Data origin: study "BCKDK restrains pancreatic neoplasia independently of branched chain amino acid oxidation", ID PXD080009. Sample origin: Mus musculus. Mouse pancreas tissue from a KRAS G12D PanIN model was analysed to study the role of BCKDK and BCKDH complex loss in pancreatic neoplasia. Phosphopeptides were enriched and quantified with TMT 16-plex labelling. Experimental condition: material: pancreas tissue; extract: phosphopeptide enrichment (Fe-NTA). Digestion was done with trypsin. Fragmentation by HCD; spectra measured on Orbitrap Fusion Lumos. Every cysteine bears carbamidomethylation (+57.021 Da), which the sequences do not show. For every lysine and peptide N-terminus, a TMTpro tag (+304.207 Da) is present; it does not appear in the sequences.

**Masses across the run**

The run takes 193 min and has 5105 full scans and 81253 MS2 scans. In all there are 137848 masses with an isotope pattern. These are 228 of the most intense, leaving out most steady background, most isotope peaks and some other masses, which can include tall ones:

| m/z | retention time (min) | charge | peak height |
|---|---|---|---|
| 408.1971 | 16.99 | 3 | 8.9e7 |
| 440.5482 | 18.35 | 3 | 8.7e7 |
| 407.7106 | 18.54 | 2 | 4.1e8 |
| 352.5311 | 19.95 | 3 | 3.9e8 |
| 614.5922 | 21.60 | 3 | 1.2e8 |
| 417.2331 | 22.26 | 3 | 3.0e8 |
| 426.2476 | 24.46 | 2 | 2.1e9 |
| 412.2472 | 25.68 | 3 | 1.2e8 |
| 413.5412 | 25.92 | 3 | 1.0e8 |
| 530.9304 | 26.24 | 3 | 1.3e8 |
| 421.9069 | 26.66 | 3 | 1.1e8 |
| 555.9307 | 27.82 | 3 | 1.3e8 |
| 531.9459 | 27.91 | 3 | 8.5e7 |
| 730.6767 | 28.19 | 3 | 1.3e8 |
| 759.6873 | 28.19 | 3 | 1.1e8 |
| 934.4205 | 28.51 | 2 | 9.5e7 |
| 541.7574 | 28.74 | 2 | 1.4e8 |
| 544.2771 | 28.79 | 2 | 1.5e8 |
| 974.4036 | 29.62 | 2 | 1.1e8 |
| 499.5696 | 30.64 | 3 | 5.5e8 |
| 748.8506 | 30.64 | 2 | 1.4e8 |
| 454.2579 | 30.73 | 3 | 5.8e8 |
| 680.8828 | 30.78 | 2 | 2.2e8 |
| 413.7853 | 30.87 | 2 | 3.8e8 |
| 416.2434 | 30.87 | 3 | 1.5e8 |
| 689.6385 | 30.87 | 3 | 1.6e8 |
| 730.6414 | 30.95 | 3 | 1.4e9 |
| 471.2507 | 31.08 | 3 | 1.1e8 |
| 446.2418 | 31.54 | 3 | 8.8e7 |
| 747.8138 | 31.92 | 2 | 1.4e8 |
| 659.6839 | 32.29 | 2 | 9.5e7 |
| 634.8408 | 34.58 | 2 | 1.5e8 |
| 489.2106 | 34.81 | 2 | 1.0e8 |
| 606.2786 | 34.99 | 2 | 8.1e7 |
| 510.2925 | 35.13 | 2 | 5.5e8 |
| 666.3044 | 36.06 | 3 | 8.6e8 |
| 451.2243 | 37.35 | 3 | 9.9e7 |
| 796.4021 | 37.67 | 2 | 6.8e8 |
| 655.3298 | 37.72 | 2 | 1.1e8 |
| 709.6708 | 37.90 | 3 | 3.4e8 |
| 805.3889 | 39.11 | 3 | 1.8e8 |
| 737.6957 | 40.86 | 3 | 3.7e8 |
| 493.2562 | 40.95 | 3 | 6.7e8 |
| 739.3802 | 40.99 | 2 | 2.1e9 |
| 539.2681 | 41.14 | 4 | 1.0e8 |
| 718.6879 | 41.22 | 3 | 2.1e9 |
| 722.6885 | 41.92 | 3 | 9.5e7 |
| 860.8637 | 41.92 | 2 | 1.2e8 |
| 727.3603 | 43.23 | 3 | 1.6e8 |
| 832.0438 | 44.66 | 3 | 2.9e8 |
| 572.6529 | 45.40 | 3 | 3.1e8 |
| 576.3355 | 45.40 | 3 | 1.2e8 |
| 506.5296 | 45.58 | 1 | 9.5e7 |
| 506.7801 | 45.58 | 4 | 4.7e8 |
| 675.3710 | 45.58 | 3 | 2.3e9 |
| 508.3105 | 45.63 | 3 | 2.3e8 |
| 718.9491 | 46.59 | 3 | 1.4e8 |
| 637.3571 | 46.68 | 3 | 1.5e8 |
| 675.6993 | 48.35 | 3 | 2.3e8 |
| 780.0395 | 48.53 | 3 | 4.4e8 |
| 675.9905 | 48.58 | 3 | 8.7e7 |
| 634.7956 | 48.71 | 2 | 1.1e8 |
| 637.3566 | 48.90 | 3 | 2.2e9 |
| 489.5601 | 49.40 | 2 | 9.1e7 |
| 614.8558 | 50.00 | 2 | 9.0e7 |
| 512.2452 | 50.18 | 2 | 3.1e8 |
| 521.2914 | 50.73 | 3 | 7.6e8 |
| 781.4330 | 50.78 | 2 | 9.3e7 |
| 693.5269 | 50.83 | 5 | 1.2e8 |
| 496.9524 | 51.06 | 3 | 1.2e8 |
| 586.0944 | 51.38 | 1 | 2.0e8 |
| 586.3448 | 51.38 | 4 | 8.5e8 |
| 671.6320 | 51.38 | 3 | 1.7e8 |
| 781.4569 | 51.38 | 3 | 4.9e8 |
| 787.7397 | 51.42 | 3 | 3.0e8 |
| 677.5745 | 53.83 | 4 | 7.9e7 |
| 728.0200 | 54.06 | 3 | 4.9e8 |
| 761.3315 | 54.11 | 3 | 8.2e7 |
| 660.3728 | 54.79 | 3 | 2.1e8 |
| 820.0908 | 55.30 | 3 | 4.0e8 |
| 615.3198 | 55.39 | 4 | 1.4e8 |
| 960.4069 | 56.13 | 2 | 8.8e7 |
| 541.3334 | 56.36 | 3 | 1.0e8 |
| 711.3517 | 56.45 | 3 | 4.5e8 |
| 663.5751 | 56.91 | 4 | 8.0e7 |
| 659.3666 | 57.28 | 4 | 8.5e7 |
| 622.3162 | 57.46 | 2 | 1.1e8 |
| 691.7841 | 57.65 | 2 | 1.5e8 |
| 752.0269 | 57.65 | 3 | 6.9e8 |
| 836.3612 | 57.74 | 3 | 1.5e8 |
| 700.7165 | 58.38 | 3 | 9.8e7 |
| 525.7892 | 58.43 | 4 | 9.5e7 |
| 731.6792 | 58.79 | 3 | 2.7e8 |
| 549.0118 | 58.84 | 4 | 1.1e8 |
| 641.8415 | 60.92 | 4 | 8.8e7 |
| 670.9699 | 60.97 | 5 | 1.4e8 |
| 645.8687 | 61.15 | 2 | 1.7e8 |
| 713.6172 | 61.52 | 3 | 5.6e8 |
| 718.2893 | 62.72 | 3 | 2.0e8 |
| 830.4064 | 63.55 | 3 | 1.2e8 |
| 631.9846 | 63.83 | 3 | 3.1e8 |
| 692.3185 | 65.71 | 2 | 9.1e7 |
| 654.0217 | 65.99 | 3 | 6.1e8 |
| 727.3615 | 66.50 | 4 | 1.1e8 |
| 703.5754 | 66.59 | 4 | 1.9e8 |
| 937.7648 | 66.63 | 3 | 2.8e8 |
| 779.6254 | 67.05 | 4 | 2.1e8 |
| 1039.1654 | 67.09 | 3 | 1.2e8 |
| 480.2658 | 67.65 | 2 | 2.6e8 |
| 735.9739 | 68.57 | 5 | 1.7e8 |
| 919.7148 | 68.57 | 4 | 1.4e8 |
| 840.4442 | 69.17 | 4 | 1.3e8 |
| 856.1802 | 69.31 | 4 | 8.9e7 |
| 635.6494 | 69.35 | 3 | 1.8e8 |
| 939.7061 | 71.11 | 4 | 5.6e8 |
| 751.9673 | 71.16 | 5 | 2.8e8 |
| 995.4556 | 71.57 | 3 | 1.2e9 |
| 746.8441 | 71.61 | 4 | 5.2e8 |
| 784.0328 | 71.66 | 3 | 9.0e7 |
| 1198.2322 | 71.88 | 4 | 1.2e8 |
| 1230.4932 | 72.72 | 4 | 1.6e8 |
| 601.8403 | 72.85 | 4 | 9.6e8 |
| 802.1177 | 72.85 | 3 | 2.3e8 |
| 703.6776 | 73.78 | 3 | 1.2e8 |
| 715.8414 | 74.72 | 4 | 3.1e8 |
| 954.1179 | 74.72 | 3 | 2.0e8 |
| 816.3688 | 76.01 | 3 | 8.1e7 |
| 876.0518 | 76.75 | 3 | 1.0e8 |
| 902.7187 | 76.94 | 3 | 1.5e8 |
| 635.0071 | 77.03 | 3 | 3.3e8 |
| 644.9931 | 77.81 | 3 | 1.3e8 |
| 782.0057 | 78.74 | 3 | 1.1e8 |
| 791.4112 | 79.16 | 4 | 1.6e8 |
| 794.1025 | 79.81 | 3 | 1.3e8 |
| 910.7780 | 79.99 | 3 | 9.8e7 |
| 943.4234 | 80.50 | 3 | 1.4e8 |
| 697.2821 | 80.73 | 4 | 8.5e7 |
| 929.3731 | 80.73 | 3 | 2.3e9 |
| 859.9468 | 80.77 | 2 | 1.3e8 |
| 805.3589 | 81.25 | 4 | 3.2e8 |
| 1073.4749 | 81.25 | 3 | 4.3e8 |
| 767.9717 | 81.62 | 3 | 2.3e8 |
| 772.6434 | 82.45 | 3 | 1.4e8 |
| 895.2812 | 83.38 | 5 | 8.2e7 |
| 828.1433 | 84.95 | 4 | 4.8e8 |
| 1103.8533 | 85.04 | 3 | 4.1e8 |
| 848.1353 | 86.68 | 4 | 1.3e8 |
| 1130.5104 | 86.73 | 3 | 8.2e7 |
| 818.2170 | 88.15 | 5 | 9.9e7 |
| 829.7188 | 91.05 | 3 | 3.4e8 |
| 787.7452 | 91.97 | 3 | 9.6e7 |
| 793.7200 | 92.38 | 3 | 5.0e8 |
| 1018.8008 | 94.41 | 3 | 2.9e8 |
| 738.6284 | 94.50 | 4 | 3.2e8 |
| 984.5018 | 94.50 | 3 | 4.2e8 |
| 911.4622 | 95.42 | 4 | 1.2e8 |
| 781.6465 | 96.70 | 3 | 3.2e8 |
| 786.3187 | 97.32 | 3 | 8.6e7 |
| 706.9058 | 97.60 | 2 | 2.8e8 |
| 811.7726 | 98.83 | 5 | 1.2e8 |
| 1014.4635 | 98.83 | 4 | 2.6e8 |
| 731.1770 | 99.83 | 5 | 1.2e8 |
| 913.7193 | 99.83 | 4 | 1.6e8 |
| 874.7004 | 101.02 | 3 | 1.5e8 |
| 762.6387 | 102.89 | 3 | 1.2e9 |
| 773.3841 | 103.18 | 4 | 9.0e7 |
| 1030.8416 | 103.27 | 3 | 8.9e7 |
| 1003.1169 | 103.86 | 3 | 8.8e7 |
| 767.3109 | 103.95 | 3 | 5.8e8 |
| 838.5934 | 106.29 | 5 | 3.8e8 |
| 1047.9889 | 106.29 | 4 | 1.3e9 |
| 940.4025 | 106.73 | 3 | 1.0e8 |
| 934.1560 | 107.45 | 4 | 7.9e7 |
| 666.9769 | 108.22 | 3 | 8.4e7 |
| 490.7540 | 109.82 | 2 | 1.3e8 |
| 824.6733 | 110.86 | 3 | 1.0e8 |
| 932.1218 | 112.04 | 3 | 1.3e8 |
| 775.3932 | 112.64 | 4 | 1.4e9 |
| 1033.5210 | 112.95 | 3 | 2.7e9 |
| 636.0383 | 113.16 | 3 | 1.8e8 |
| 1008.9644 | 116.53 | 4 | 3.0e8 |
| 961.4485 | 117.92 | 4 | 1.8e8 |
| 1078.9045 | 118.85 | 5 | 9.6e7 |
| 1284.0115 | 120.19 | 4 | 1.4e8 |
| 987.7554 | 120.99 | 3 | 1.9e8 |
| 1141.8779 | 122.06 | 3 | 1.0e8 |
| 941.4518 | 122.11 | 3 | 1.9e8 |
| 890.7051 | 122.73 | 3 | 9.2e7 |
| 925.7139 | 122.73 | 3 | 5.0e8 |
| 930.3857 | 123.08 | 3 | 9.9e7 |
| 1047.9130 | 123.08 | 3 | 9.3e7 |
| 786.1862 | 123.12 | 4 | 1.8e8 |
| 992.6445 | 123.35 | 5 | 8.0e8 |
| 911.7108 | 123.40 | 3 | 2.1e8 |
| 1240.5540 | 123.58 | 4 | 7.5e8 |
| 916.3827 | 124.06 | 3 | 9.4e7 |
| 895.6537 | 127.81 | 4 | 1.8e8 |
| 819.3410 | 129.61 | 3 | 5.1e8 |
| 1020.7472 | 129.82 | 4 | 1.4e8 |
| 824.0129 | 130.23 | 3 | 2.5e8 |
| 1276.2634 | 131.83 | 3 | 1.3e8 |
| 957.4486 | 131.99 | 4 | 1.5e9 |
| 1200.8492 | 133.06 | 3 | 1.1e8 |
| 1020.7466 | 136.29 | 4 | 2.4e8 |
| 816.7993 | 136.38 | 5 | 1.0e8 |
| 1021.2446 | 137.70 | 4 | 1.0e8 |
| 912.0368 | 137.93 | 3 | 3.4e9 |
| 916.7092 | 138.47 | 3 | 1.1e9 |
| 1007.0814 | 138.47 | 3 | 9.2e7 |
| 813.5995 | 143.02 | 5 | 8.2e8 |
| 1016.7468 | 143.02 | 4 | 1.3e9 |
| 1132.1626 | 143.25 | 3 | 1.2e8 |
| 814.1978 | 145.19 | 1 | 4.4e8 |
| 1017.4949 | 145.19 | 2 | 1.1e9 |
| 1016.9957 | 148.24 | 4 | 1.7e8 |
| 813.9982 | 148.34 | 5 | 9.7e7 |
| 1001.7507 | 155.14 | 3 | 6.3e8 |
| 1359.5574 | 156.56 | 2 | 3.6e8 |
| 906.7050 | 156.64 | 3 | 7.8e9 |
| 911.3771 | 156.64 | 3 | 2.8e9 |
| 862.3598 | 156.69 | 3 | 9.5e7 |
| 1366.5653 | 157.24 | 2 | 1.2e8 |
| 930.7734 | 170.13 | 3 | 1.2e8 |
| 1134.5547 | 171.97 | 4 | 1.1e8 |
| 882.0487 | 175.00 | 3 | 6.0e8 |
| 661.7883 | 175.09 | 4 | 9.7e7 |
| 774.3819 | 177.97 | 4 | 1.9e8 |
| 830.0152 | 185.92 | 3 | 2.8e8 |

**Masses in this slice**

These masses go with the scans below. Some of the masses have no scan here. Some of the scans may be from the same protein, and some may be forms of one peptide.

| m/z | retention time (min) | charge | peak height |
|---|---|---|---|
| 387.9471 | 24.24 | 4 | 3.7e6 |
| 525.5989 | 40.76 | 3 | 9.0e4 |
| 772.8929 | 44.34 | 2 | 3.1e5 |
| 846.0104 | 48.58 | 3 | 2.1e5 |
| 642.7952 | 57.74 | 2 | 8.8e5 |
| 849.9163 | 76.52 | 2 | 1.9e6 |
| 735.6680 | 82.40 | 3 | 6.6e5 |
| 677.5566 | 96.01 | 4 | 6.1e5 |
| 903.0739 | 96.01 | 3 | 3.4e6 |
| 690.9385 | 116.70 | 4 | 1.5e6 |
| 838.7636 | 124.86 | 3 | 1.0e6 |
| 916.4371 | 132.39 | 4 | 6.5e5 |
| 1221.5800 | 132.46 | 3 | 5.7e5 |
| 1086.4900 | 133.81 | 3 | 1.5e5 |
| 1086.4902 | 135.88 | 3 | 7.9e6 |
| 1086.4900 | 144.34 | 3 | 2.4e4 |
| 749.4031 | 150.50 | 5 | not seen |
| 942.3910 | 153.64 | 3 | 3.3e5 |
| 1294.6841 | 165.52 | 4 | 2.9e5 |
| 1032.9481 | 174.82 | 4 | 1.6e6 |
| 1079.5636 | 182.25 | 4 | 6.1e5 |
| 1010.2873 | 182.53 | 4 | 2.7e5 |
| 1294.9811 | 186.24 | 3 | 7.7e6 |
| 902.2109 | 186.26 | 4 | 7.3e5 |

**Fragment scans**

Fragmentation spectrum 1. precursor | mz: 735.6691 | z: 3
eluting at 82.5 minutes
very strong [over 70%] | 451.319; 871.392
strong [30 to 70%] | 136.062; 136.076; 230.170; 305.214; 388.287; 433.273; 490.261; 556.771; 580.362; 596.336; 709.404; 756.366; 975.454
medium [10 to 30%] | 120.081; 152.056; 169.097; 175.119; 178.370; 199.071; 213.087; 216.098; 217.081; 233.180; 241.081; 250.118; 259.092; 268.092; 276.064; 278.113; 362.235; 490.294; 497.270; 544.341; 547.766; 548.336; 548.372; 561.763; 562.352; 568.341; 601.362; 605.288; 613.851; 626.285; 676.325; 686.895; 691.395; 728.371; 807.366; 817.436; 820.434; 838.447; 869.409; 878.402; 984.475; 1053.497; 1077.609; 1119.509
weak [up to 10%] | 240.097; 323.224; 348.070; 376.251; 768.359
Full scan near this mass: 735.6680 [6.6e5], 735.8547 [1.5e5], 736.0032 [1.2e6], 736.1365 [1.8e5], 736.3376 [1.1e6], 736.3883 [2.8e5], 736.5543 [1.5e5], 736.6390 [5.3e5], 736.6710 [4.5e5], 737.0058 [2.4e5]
Putative peptide: GAYCDLS(ph)SEEEEK (more likely than not); or GAYCDLSS(ph)EEEEK (less likely)
The fragments leave the site open.
From: RING finger protein 113A (Rnf113a2, Q9D7A3)
Assigned peaks for the first candidate: imm. Y (136.076); SE-H2O internal (199.071); SE internal (217.081); EE-H2O internal (241.081); EE internal (259.092); CD internal (276.064); whole tag (305.214); b1 (362.235); b2 (433.273); y1 (451.319); y2-H2O (562.352); a3 (568.341); y2 (580.362); b3 (596.336); y9-H3PO4^2 (676.325); y3-H2O (691.395); y3 (709.404); a4 (728.371); b4 (756.366); y4-H2O (820.434); y4 (838.447); b5 (871.392); b6 (984.475); b7-H3PO4 (1053.497)

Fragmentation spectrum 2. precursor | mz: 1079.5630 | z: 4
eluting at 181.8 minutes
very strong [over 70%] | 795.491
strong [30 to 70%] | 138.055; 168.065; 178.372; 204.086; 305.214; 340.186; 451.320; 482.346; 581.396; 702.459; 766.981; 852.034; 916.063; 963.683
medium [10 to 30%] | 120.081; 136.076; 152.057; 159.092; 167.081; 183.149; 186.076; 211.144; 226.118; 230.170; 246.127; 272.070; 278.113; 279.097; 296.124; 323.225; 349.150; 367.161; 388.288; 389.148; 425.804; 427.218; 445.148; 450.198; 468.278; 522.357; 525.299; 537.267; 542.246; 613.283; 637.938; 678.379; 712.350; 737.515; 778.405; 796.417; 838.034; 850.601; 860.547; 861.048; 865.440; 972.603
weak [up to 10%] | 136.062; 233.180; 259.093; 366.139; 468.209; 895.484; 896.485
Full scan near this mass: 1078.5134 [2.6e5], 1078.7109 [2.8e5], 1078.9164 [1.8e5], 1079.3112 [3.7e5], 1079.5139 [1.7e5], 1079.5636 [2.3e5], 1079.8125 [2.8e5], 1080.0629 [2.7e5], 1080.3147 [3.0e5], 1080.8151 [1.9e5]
Putative peptide: KIIPTLEEGLQLPS(ph)PTATSQLPLESDAVECLNY (about even); or KIIPTLEEGLQLPSPTATSQLPLES(ph)DAVECLNY (less likely); or KIIPTLEEGLQLPSPTATS(ph)QLPLESDAVECLNY (less likely); or KIIPTLEEGLQLPSPTATSQLPLESDAVECLNY(ph) (less likely)
The fragments leave the site open.
From: Heterogeneous nuclear ribonucleoprotein K (Hnrnpk, P61979), if the peptide is right
Assigned peaks for the first candidate: imm. Y (136.076); IP-CO internal (183.149); IP internal (211.144); EE internal (259.093); y2-H2O (278.113); y2-NH3 (279.097); y2 (296.124); whole tag (305.214); PLE internal (340.186); VEC internal (389.148); b2^2 (425.804); PLES internal (427.218); b3^2 (482.346); b4-NH3^2 (522.357); PLESD internal (542.246); b5^2 (581.396); PLESDA internal (613.283); b6^2 (637.938); b7^2 (702.459); b1 (737.515); b8^2 (766.981); b9^2 (795.491); b2 (850.601); b10^2 (852.034); b11^2 (916.063); b3 (963.683); b12^2 (972.603)

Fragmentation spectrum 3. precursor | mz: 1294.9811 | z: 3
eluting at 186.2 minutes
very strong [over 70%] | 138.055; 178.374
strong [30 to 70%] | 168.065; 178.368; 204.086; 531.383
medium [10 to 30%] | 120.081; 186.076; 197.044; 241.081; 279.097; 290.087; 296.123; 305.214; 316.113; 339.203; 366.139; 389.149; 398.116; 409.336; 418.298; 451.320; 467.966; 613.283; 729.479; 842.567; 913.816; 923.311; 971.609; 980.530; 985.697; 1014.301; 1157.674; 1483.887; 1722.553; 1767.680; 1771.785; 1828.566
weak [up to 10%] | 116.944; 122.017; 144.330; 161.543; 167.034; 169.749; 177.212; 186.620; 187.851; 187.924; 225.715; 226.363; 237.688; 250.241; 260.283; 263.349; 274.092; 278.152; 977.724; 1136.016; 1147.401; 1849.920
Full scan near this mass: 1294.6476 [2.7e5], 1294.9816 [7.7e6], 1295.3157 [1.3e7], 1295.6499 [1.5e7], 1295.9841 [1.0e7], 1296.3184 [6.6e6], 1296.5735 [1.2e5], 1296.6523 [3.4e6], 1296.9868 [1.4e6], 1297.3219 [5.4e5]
Putative peptide: IIPTLEEGLQLPS(ph)PTATSQLPLESDAVECLNY (less likely); or IIPTLEEGLQLPSPTATS(ph)QLPLESDAVECLNY (less likely); or IIPTLEEGLQLPSPTATSQLPLES(ph)DAVECLNY (less likely)
The fragments leave the site open.
From: Heterogeneous nuclear ribonucleoprotein K (Hnrnpk, P61979), if the peptide is right
Assigned peaks for the first candidate: y2-NH3 (279.097); y2 (296.123); whole tag (305.214); b1 (418.298); b2 (531.383); b4 (729.479); b5 (842.567); b6 (971.609); b8 (1157.674)

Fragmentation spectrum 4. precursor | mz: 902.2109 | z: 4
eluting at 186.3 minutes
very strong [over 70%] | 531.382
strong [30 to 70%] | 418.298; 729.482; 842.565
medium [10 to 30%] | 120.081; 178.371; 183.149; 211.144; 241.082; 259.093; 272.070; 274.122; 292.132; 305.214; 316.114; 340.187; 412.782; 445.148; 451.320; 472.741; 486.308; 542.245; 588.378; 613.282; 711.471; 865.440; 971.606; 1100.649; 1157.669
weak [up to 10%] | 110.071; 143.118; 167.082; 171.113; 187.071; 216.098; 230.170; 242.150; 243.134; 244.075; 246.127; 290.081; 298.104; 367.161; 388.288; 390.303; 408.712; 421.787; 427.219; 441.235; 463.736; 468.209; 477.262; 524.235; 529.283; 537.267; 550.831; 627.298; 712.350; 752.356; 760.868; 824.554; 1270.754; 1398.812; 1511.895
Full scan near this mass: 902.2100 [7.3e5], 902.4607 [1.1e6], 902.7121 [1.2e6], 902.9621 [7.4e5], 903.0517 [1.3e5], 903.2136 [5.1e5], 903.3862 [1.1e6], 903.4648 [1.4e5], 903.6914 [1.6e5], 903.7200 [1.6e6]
Putative peptide: IIPTLEEGLQLPS(ph)PTATSQLPLESDAVECL (about even); or IIPTLEEGLQLPSPTATSQLPLES(ph)DAVECL (less likely); or IIPTLEEGLQLPSPTATS(ph)QLPLESDAVECL (less likely); or IIPTLEEGLQLPSPTAT(ph)SQLPLESDAVECL (less likely)
The fragments leave the site open.
From: Heterogeneous nuclear ribonucleoprotein K (Hnrnpk, P61979)
Assigned peaks for the first candidate: GL-CO internal (143.118); GL internal (171.113); IP-CO internal (183.149); EG internal (187.071); IP internal (211.144); SQ internal (216.098); EE-H2O internal (241.082); LQ internal (242.150); LE internal (243.134); EE internal (259.093); EC-H2O internal (272.070); y2-H2O (274.122); EC internal (290.081); y2 (292.132); EEG-H2O internal (298.104); whole tag (305.214); EEG internal (316.114); PLE internal (340.187); a1 (390.303); b1 (418.298); PLES internal (427.219); PTLE internal (441.235); b2 (531.382); PLESD internal (542.245); PLESDA internal (613.282); PTLEEG internal (627.298); b4-H2O (711.471); b4 (729.482); b5-H2O (824.554); b5 (842.565); b6 (971.606); b7 (1100.649); b8 (1157.669); b9 (1270.754); b10 (1398.812); b11 (1511.895)

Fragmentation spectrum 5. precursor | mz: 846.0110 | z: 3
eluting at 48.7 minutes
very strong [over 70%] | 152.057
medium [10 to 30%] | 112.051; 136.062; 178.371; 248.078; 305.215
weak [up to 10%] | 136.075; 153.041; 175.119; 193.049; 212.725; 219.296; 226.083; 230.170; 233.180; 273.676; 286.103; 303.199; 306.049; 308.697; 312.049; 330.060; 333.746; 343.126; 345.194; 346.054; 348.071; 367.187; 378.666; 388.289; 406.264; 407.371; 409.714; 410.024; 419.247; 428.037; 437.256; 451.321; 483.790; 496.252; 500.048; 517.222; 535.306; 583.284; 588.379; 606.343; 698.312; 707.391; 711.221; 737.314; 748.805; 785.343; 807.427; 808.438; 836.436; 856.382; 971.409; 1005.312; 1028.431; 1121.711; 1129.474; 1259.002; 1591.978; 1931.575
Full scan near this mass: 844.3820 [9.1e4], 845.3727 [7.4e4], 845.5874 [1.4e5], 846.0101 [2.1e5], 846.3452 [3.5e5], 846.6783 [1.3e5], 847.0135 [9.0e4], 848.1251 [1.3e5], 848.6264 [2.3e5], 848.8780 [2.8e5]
Putative peptide: TEATESSDS(ph)DTGDASDSSYAR (less likely); or TEATESS(ph)DSDTGDASDSSYAR (less likely); or TEATES(ph)SDSDTGDASDSSYAR (less likely)
The fragments leave the site open.
From: Zinc finger CCCH-type with G patch domain-containing protein (Zgpat, Q8VDM1)
Assigned peaks for the first candidate: imm. Y (136.075); y1 (175.119); whole tag (305.215); b1 (406.264); y4 (496.252); b2 (535.306); y5 (583.284); b3 (606.343); y6 (698.312); b4 (707.391); y7 (785.343); a5 (808.438); b5 (836.436); y8 (856.382); y9 (971.409); y10 (1028.431); y11 (1129.474)

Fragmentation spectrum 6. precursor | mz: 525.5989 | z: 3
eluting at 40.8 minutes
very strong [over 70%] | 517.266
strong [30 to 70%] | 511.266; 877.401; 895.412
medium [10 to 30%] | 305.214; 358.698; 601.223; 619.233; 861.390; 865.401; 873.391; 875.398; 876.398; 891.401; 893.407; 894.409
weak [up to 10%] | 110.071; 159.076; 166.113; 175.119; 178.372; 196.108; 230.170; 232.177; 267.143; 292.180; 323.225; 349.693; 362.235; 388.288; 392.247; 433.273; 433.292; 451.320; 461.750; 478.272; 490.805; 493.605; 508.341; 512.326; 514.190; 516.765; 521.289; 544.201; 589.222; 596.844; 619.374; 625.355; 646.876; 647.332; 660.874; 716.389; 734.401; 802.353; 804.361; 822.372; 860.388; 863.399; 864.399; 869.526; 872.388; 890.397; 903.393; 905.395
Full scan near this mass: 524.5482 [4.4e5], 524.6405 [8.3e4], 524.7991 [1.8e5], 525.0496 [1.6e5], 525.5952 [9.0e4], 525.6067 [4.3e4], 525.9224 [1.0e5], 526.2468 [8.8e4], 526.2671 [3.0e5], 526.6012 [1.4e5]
Putative peptide: SM(ox)SLT(ph)M(ox)GK (less likely); or SM(ox)S(ph)LTM(ox)GK (less likely)
The fragments leave the site open.
From: Inositol 1,4,5-triphosphate receptor associated 1 (Irag1, Q9WUX5), if the peptide is right
Assigned peaks for the first candidate: whole tag (305.214); b1 (392.247); y1 (451.320); y2 (508.341)

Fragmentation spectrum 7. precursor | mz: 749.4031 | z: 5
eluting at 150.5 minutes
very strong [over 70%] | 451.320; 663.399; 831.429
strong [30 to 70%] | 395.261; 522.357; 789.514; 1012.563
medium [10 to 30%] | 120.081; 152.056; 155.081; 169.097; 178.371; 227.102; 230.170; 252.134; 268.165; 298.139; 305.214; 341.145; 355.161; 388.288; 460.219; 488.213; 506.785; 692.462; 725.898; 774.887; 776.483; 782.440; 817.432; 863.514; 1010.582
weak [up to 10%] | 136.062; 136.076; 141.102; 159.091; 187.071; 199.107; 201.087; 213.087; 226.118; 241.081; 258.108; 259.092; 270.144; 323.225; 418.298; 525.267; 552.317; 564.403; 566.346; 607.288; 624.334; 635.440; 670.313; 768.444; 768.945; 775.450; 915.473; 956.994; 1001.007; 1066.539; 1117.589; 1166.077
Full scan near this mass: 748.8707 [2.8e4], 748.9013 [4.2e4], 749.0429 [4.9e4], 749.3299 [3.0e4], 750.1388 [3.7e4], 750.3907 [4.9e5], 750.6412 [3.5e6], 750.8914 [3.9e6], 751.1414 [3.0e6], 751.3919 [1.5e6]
Putative peptide: WQRPAS(ph)PPPFLPATAEAEPAEGLGVPGLAK (highly likely)
From: Taperin (Tprn, A2AI08)
Assigned peaks: imm. F (120.081); PA-CO internal (141.102); PG internal (155.081); imm. W (159.091); PA internal (169.097); EG internal (187.071); EP-CO internal (199.107); AE internal (201.087); EP internal (227.102); PAT-H2O internal (252.134); AEG internal (258.108); PGL internal (268.165); PAT internal (270.144); AEP internal (298.139); whole tag (305.214); PAEG internal (355.161); y5^2 (395.261); y1 (451.320); b6-H3PO4^2 (506.785); y2 (522.357); PAEGLG internal (525.267); PPPFL internal (552.317); y3 (635.440); y4 (692.462); b10-H3PO4^2 (725.898); b10^2 (774.887); b3 (775.450); b11-H3PO4^2 (782.440); y5 (789.514); b11^2 (831.429); b13^2 (915.473); b14-H2O^2 (956.994); b6-H3PO4 (1012.563); b18^2 (1166.077)

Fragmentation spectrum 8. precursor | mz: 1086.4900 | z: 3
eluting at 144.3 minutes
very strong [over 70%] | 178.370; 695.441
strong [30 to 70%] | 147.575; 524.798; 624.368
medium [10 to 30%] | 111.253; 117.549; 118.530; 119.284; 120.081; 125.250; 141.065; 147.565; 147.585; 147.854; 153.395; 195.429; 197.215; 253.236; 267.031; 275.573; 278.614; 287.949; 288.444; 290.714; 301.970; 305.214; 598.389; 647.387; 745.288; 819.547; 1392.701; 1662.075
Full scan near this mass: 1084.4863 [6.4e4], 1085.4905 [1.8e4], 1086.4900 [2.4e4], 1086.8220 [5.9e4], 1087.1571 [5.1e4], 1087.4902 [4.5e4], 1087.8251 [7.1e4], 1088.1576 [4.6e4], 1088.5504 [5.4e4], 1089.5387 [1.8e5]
Putative peptide: YGVY(ph)EDENYEVESDDEEIPFK (less likely); or YGVYEDENY(ph)EVESDDEEIPFK (less likely); or YGVYEDENYEVES(ph)DDEEIPFK (less likely)
The fragments leave the site open.
From: RING finger protein 113A (Rnf113a2, Q9D7A3), if the peptide is right
Assigned peaks for the first candidate: imm. F (120.081); whole tag (305.214); y6-H2O^2 (524.798); y2 (598.389); b3 (624.368); y3 (695.441)

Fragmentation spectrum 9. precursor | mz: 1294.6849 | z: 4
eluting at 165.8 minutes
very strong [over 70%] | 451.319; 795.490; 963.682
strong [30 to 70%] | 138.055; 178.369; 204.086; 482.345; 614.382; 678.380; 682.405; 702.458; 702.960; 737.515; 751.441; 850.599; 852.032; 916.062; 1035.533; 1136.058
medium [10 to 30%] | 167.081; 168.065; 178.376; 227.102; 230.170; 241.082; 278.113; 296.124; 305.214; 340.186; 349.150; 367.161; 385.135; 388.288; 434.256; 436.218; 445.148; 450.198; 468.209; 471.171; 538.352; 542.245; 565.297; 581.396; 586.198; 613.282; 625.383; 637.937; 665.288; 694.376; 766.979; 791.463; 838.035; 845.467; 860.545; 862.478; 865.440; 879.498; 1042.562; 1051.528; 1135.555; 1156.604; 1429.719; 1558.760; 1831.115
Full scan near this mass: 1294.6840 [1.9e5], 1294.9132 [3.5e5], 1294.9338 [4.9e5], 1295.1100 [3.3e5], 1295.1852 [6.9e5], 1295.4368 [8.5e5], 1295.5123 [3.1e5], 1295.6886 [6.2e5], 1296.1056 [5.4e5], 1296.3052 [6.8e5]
Putative peptide: KIIPTLEEGLQLPS(ph)PTATSQLPLESDAVECLNYQHYK (more likely than not); or KIIPTLEEGLQLPSPTATS(ph)QLPLESDAVECLNYQHYK (less likely); or KIIPTLEEGLQLPSPT(ph)ATSQLPLESDAVECLNYQHYK (less likely); or KIIPTLEEGLQLPSPTAT(ph)SQLPLESDAVECLNYQHYK (less likely)
The fragments leave the site open.
From: Heterogeneous nuclear ribonucleoprotein K (Hnrnpk, P61979)
Assigned peaks for the first candidate: NY internal (278.113); whole tag (305.214); PLE internal (340.186); y1 (451.319); b3^2 (482.345); PLESD internal (542.245); b5^2 (581.396); PLESDA internal (613.282); y2 (614.382); b6^2 (637.937); b7^2 (702.458); b7^2 13C (702.960); b1 (737.515); y3 (751.441); b8^2 (766.979); b9^2 (795.490); b2 (850.599); b10^2 (852.032); y4-NH3 (862.478); y4 (879.498); b11^2 (916.062); b3 (963.682); y5 (1042.562); y16^2 (1135.555); y16^2 13C (1136.058); y6 (1156.604); y8 (1429.719); y9 (1558.760); b11 (1831.115)

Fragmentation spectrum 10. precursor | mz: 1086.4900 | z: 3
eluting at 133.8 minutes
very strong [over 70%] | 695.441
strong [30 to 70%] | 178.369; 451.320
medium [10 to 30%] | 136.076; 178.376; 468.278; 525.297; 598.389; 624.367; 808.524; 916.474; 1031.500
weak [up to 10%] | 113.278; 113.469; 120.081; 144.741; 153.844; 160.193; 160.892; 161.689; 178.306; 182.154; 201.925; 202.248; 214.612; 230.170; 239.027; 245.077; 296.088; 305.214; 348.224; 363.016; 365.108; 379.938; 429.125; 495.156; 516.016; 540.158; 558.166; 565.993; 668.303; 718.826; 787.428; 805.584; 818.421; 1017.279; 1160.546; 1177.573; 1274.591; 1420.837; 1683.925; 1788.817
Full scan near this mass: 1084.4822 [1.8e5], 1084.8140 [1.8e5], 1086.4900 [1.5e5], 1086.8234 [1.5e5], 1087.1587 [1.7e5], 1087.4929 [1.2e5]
Putative peptide: YGVYEDENYEVES(ph)DDEEIPFK (more likely than not); or YGVYEDENY(ph)EVESDDEEIPFK (less likely)
The fragments leave the site open.
From: RING finger protein 113A (Rnf113a2, Q9D7A3)
Assigned peaks for the first candidate: imm. F (120.081); imm. Y (136.076); ED internal (245.077); whole tag (305.214); y3^2 (348.224); y1 (451.320); b1 (468.278); b2 (525.297); y2 (598.389); b3 (624.367); y3 (695.441); b4 (787.428); y4 (808.524); b5 (916.474); b6 (1031.500); b7 (1160.546); b8 (1274.591)

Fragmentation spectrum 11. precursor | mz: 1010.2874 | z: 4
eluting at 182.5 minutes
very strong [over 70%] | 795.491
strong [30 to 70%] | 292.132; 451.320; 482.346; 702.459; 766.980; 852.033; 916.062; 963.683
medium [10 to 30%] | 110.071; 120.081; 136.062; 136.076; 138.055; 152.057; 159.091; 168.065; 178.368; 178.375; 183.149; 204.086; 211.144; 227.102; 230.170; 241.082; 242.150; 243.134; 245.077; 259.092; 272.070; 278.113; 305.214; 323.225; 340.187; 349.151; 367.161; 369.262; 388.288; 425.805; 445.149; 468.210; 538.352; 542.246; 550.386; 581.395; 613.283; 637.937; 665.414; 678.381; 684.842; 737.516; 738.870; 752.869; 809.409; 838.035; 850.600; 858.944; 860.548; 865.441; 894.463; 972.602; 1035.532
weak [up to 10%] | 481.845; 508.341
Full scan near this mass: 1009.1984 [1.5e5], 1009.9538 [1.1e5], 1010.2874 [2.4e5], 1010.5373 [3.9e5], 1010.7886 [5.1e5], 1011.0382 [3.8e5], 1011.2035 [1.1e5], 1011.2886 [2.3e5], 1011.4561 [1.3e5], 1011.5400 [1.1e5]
Putative peptide: KIIPTLEEGLQLPS(ph)PTATSQLPLESDAVECL (about even); or KIIPTLEEGLQLPSPTATSQLPLES(ph)DAVECL (less likely); or KIIPTLEEGLQLPSPTATS(ph)QLPLESDAVECL (less likely); or KIIPTLEEGLQLPSPTAT(ph)SQLPLESDAVECL (less likely)
The fragments leave the site open.
From: Heterogeneous nuclear ribonucleoprotein K (Hnrnpk, P61979)
Assigned peaks for the first candidate: y2 (292.132); whole tag (305.214); PLE internal (340.187); b1^2 (369.262); b2^2 (425.805); b3^2 (482.346); PLESD internal (542.246); b5^2 (581.395); PLESDA internal (613.283); b6^2 (637.937); b7^2 (702.459); b1 (737.516); b8^2 (766.980); b9^2 (795.491); b2 (850.600); b10^2 (852.033); b11^2 (916.062); b3 (963.683); b12^2 (972.602)

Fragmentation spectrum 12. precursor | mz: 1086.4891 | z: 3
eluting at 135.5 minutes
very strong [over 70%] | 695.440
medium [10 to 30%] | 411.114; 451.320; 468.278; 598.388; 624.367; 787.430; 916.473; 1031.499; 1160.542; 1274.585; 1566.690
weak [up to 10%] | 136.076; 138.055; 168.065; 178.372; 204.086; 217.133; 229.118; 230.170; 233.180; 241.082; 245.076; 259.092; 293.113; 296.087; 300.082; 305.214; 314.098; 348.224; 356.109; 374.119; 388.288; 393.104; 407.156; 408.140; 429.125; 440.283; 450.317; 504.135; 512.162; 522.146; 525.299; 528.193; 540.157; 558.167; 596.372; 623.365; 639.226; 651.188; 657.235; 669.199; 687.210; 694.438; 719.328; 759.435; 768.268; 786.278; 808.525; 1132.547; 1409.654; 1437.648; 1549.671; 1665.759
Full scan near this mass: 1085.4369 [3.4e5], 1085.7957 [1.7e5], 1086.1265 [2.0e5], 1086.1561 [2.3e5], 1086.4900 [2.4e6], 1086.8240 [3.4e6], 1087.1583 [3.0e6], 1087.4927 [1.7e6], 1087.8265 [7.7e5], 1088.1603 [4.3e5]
Putative peptide: YGVYEDENYEVES(ph)DDEEIPFK (almost certain)
From: RING finger protein 113A (Rnf113a2, Q9D7A3)
Assigned peaks: imm. Y (136.076); EV internal (229.118); EE-H2O internal (241.082); ED internal (245.076); EE internal (259.092); YE internal (293.113); whole tag (305.214); y3^2 (348.224); EDE-H2O internal (356.109); EDE internal (374.119); ENY internal (407.156); YED internal (408.140); a1 (440.283); y1 (451.320); b1 (468.278); b2 (525.299); a3 (596.372); y2 (598.388); b3 (624.367); y3 (695.440); a4 (759.435); b4 (787.430); y4 (808.525); b5 (916.473); b6 (1031.499); a7 (1132.547); b7 (1160.542); b8 (1274.585); a9 (1409.654); b9 (1437.648); b10-NH3 (1549.671); b10 (1566.690); b11 (1665.759)

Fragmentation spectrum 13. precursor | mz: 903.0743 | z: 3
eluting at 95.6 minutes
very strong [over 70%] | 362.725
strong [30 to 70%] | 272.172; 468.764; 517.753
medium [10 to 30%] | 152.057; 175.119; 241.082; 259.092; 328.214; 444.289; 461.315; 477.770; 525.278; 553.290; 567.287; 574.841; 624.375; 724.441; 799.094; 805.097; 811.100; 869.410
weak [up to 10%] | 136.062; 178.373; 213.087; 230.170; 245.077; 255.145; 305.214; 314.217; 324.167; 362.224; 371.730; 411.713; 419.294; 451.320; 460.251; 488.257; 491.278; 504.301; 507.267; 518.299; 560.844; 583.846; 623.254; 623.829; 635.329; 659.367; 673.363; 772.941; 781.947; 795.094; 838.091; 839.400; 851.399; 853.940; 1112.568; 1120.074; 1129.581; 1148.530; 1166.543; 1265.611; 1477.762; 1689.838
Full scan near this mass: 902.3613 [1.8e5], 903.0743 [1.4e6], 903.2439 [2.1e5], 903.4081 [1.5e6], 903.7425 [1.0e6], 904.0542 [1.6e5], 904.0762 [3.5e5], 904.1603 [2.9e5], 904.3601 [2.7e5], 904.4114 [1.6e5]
Putative peptide: RPPS(ph)PDVIVLS(ph)DSEQPSS(ph)PR (highly likely); or RPPS(ph)PDVIVLSDS(ph)EQPSS(ph)PR (less likely)
The fragments leave the site open.
From: Transcriptional repressor p66 alpha (Gatad2a, Q8CHY6)
Assigned peaks for the first candidate: y1 (175.119); PD internal (213.087); y2-NH3 (255.145); y2 (272.172); whole tag (305.214); b3^2 (328.214); b4-H3PO4^2 (362.725); b4^2 (411.713); b1 (461.315); b6-H3PO4^2 (468.764); b6^2 (517.753); b7-H3PO4^2 (518.299); y5-H3PO4 (525.278); b7^2 (567.287); b8-H3PO4^2 (574.841); y5 (623.254); b8^2 (623.829); b9-H3PO4^2 (624.375); b9^2 (673.363); b4-H3PO4 (724.441); y8-H3PO4 (869.410)

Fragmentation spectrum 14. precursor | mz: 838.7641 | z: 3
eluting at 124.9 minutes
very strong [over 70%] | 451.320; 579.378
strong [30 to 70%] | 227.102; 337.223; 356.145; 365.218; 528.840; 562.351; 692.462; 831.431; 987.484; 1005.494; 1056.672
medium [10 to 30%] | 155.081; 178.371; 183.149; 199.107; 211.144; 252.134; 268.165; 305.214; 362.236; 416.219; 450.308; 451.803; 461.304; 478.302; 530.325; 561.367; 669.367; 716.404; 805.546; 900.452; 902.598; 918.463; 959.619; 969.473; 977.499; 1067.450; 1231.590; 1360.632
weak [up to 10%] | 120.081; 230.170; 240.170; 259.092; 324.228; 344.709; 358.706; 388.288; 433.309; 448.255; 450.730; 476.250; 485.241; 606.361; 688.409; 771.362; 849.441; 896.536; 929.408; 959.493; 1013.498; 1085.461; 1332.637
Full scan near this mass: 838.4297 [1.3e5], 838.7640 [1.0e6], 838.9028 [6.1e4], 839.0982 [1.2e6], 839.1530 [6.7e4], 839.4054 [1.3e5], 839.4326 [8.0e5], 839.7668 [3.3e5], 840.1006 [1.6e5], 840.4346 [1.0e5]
Putative peptide: GVS(ph)WDSSPEEPGPLLQK (almost certain)
From: Inositol 1,4,5-triphosphate receptor associated 1 (Irag1, Q9WUX5)
Assigned peaks: PG internal (155.081); PL-CO internal (183.149); PE-CO internal (199.107); PL internal (211.144); PE internal (227.102); PGP internal (252.134); EE internal (259.092); GPL internal (268.165); whole tag (305.214); PLL internal (324.228); PEE internal (356.145); b1 (362.236); PGPL internal (365.218); a2 (433.309); y1 (451.320); y5^2 (451.803); b2 (461.304); PGPLL internal (478.302); y7^2 (528.840); b3-H3PO4 (530.325); y2-H2O (561.367); y2-NH3 (562.351); y2 (579.378); PGPLLQ internal (606.361); y3 (692.462); b4-H3PO4 (716.404); y4 (805.546); b5-H3PO4 (831.431); y5 (902.598); b6-H3PO4 (918.463); b5 (929.408); y6 (959.619); b7-H3PO4 (1005.494); y7 (1056.672); b7-H2O (1085.461); b9-H3PO4 (1231.590); b10-H3PO4 (1360.632)

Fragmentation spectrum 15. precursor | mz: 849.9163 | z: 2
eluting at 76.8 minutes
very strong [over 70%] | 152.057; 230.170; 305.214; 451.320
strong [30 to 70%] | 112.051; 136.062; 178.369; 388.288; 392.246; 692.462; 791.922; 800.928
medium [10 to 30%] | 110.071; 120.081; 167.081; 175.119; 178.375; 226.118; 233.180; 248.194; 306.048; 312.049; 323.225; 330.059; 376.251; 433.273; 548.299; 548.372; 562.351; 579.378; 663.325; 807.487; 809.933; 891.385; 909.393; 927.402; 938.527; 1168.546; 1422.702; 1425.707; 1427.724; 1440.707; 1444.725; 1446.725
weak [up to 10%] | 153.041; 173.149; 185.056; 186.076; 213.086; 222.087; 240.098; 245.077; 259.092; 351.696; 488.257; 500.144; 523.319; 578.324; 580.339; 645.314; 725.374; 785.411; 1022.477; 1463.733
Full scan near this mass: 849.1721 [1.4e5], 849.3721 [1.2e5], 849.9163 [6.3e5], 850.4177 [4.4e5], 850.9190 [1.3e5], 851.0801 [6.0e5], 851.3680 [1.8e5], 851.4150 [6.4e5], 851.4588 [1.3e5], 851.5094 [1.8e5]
Putative peptide: SSS(ph)DMDLQK (more likely than not); or SS(ph)SDMDLQK (less likely)
The fragments leave the site open.
From: SH3 domain-containing protein 19 (Sh3d19, Q91X43)
Assigned peaks for the first candidate: whole tag (305.214); b1 (392.246); y1 (451.320); b3-H3PO4 (548.299); y2-NH3 (562.351); y2 (579.378); b4-H3PO4 (663.325); y3 (692.462); precursor-H3PO4^2 (800.928); y4 (807.487); b6-H3PO4 (909.393); y5 (938.527); b7-H3PO4 (1022.477)

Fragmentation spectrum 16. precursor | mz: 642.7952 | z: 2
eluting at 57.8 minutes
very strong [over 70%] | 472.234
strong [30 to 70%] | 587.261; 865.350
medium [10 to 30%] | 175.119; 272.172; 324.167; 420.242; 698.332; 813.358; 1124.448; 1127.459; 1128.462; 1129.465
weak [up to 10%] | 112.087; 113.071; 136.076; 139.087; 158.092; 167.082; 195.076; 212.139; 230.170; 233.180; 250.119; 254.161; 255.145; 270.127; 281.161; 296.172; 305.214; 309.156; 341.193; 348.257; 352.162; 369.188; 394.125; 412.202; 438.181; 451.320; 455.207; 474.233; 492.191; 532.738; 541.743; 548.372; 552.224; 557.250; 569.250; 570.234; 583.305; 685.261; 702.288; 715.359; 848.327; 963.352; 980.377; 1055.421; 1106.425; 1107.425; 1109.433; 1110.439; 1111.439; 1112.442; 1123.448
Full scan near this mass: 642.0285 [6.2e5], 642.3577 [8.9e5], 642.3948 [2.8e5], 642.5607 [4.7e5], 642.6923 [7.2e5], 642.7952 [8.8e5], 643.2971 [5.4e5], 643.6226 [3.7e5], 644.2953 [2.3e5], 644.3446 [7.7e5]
Putative peptide: DYDDMS(-h2o)PR (highly likely)
From: Heterogeneous nuclear ribonucleoprotein K (Hnrnpk, P61979)
Assigned peaks: imm. R-NH3 (112.087); imm. Y (136.076); S(-h2o)P-CO internal (139.087); y1-NH3 (158.092); S(-h2o)P internal (167.082); y1 (175.119); y2-H2O (254.161); y2-NH3 (255.145); y2 (272.172); whole tag (305.214); y3-NH3 (324.167); y3 (341.193); YDD internal (394.125); b1 (420.242); y4-NH3 (455.207); y4 (472.234); y5-H2O (569.250); y5-NH3 (570.234); b2 (583.305); y5 (587.261); y6-NH3 (685.261); b3 (698.332); y6 (702.288); b4 (813.358); y7-NH3 (848.327); y7 (865.350)

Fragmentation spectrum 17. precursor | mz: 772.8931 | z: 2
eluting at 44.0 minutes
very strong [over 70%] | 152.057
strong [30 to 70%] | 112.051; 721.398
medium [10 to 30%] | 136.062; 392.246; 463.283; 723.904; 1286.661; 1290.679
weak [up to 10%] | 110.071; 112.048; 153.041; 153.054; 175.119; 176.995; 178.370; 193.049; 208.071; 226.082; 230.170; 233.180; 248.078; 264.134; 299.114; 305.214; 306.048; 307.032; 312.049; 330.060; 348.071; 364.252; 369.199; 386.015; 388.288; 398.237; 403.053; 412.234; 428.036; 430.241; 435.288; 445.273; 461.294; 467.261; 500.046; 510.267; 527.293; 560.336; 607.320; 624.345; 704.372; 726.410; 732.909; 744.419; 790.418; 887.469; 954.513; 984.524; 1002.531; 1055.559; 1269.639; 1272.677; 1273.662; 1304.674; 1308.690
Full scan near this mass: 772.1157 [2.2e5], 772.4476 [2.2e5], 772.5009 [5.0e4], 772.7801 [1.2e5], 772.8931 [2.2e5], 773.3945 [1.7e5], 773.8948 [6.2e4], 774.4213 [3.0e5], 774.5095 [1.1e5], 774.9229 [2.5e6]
Putative peptide: SAPPS(ph)PPPPGTR (almost certain)
From: G-protein-signaling modulator 3 (Gpsm3, Q3U1Z5)
Assigned peaks: y1 (175.119); whole tag (305.214); a1 (364.252); b1 (392.246); y4-H2O (412.234); y4 (430.241); a2 (435.288); b2-H2O (445.273); b2 (463.283); y5-NH3 (510.267); y5 (527.293); b3 (560.336); y6-NH3 (607.320); y6 (624.345); y7-NH3 (704.372); y7 (721.398); precursor-H3PO4^2 (723.904); b5-H3PO4 (726.410); y8-H3PO4 (790.418); y9-H3PO4 (887.469); y10-H3PO4 (984.524); y11-H3PO4 (1055.559)

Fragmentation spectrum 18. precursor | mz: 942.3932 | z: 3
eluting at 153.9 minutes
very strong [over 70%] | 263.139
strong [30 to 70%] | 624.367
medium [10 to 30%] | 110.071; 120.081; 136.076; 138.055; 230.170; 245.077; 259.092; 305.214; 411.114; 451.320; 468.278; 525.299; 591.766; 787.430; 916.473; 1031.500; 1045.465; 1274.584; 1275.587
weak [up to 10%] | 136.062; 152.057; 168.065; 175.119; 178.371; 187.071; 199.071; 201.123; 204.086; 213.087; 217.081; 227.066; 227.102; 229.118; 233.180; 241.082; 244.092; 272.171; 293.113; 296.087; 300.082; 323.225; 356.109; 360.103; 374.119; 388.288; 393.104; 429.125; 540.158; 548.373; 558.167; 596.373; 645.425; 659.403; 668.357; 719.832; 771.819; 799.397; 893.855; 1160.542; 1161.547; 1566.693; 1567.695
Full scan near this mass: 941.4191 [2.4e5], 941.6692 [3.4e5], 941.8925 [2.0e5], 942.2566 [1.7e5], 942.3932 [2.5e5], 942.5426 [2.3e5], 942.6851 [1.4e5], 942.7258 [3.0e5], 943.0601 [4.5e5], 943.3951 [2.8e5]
Against scan 12, the neutral mass is about 432.29 Da lighter. Recurring here: that scan's b2, b3, b4, b5, b6, b7, b8 and b10.
Putative peptide: YGVYEDENYEVES(ph)DDEEIPF (highly likely)
From: RING finger protein 113A (Rnf113a2, Q9D7A3)
Assigned peaks: imm. F (120.081); imm. Y (136.076); y2 (263.139); whole tag (305.214); EDE-H2O internal (356.109); DDE internal (360.103); EDE internal (374.119); b1 (468.278); b2 (525.299); a3 (596.373); b3 (624.367); b4 (787.430); b5 (916.473); b6 (1031.500); b7 (1160.542); b7 13C (1161.547); b8 (1274.584); b10 (1566.693); b10 13C (1567.695)

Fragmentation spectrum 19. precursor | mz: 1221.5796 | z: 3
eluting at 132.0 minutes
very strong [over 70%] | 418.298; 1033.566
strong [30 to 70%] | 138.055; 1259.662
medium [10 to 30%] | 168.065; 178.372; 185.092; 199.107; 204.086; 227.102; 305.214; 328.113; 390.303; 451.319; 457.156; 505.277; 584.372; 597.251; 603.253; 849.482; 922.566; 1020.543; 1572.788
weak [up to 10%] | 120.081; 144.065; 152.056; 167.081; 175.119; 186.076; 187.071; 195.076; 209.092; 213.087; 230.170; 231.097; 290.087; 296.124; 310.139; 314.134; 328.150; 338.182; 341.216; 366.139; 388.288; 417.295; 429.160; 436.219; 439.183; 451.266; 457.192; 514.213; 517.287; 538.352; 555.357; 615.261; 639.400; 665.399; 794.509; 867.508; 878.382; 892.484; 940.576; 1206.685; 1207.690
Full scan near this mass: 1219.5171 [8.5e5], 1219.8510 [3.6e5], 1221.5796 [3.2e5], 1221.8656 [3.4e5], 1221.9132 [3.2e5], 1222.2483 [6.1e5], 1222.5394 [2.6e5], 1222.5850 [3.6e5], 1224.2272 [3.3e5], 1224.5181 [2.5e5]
Putative peptide: IPS(ph)PLQPETEGTPDDEPSEPEPSPSTLIYR (highly likely)
From: Protein lin-37 homolog (Lin37, Q9D8N6)
Assigned peaks: PS-H2O internal (167.081); y1 (175.119); PS internal (185.092); EG internal (187.071); TP internal (199.107); PE-H2O internal (209.092); PD internal (213.087); PE internal (227.102); ET internal (231.097); TPD-H2O internal (296.124); whole tag (305.214); PET-H2O internal (310.139); TPD internal (314.134); PDD internal (328.113); PET internal (328.150); y2 (338.182); a1 (390.303); b1 (418.298); TPDD internal (429.160); y3 (451.266); PDDE internal (457.156); PETE internal (457.192); PETEG internal (514.213); y9^2 (517.287); b3-H3PO4 (584.372); PS(ph)PLQ internal (603.253); PETEGT internal (615.261); y5 (665.399); b5-H3PO4 (794.509); y7 (849.482); b5 (892.484); b6-H3PO4 (922.566); b6 (1020.543); y9 (1033.566); y11 (1259.662); y14 (1572.788)

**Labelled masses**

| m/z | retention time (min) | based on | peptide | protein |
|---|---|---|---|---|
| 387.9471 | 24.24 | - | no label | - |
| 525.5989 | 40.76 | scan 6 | SM(ox)SLT(ph)M(ox)GK (only a guess) | Irag1, if the peptide is right |
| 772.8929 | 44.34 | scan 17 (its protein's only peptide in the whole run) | SAPPS(ph)PPPPGTR | Gpsm3 (rests on one peptide) |
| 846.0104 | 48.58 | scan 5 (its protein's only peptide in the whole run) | TEATESSDS(ph)DTGDASDSSYAR (site uncertain) | Zgpat (rests on one peptide) |
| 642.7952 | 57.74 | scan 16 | DYDDMS(-h2o)PR | Hnrnpk |
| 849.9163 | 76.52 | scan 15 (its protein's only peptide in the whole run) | SSS(ph)DMDLQK (site uncertain) | Sh3d19 (rests on one peptide) |
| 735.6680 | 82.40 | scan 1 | GAYCDLS(ph)SEEEEK (site uncertain) | Rnf113a2 |
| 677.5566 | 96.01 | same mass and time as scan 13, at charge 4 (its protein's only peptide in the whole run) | RPPS(ph)PDVIVLS(ph)DSEQPSS(ph)PR (site uncertain) | Gatad2a (rests on one peptide) |
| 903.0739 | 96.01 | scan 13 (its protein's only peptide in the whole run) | RPPS(ph)PDVIVLS(ph)DSEQPSS(ph)PR (site uncertain) | Gatad2a (rests on one peptide) |
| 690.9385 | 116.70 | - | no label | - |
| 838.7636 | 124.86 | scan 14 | GVS(ph)WDSSPEEPGPLLQK | Irag1 |
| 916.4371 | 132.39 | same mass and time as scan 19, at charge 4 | IPS(ph)PLQPETEGTPDDEPSEPEPSPSTLIYR | Lin37 |
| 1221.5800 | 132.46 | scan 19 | IPS(ph)PLQPETEGTPDDEPSEPEPSPSTLIYR | Lin37 |
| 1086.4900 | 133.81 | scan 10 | YGVYEDENYEVES(ph)DDEEIPFK (site uncertain) | Rnf113a2 |
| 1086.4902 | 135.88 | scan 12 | YGVYEDENYEVES(ph)DDEEIPFK | Rnf113a2 |
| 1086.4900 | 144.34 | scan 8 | YGVY(ph)EDENYEVESDDEEIPFK (only a guess) | Rnf113a2, if the peptide is right |
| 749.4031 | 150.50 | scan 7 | WQRPAS(ph)PPPFLPATAEAEPAEGLGVPGLAK | Tprn |
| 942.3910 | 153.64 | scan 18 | YGVYEDENYEVES(ph)DDEEIPF | Rnf113a2 |
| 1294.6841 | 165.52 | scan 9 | KIIPTLEEGLQLPS(ph)PTATSQLPLESDAVECLNYQHYK (site uncertain) | Hnrnpk |
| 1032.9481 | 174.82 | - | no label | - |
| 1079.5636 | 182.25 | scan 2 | KIIPTLEEGLQLPS(ph)PTATSQLPLESDAVECLNY (uncertain) | Hnrnpk, if the peptide is right |
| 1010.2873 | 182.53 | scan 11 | KIIPTLEEGLQLPS(ph)PTATSQLPLESDAVECL (site uncertain) | Hnrnpk |
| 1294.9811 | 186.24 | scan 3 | IIPTLEEGLQLPS(ph)PTATSQLPLESDAVECLNY (only a guess) | Hnrnpk, if the peptide is right |
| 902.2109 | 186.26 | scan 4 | IIPTLEEGLQLPS(ph)PTATSQLPLESDAVECL (site uncertain) | Hnrnpk |

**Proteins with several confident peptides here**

- Scans 1, 10, 12 and 18: 3 peptides of RING finger protein 113A (Rnf113a2, Q9D7A3). These scans cover residues 78-90 and 241-261 of its 345 residues. Scan 8 may belong here too.
- Scans 4, 9, 11 and 16: 4 peptides of Heterogeneous nuclear ribonucleoprotein K (Hnrnpk, P61979). These scans cover residues 103-139 and 279-286 of its 463 residues. Scans 2 and 3 may belong here too.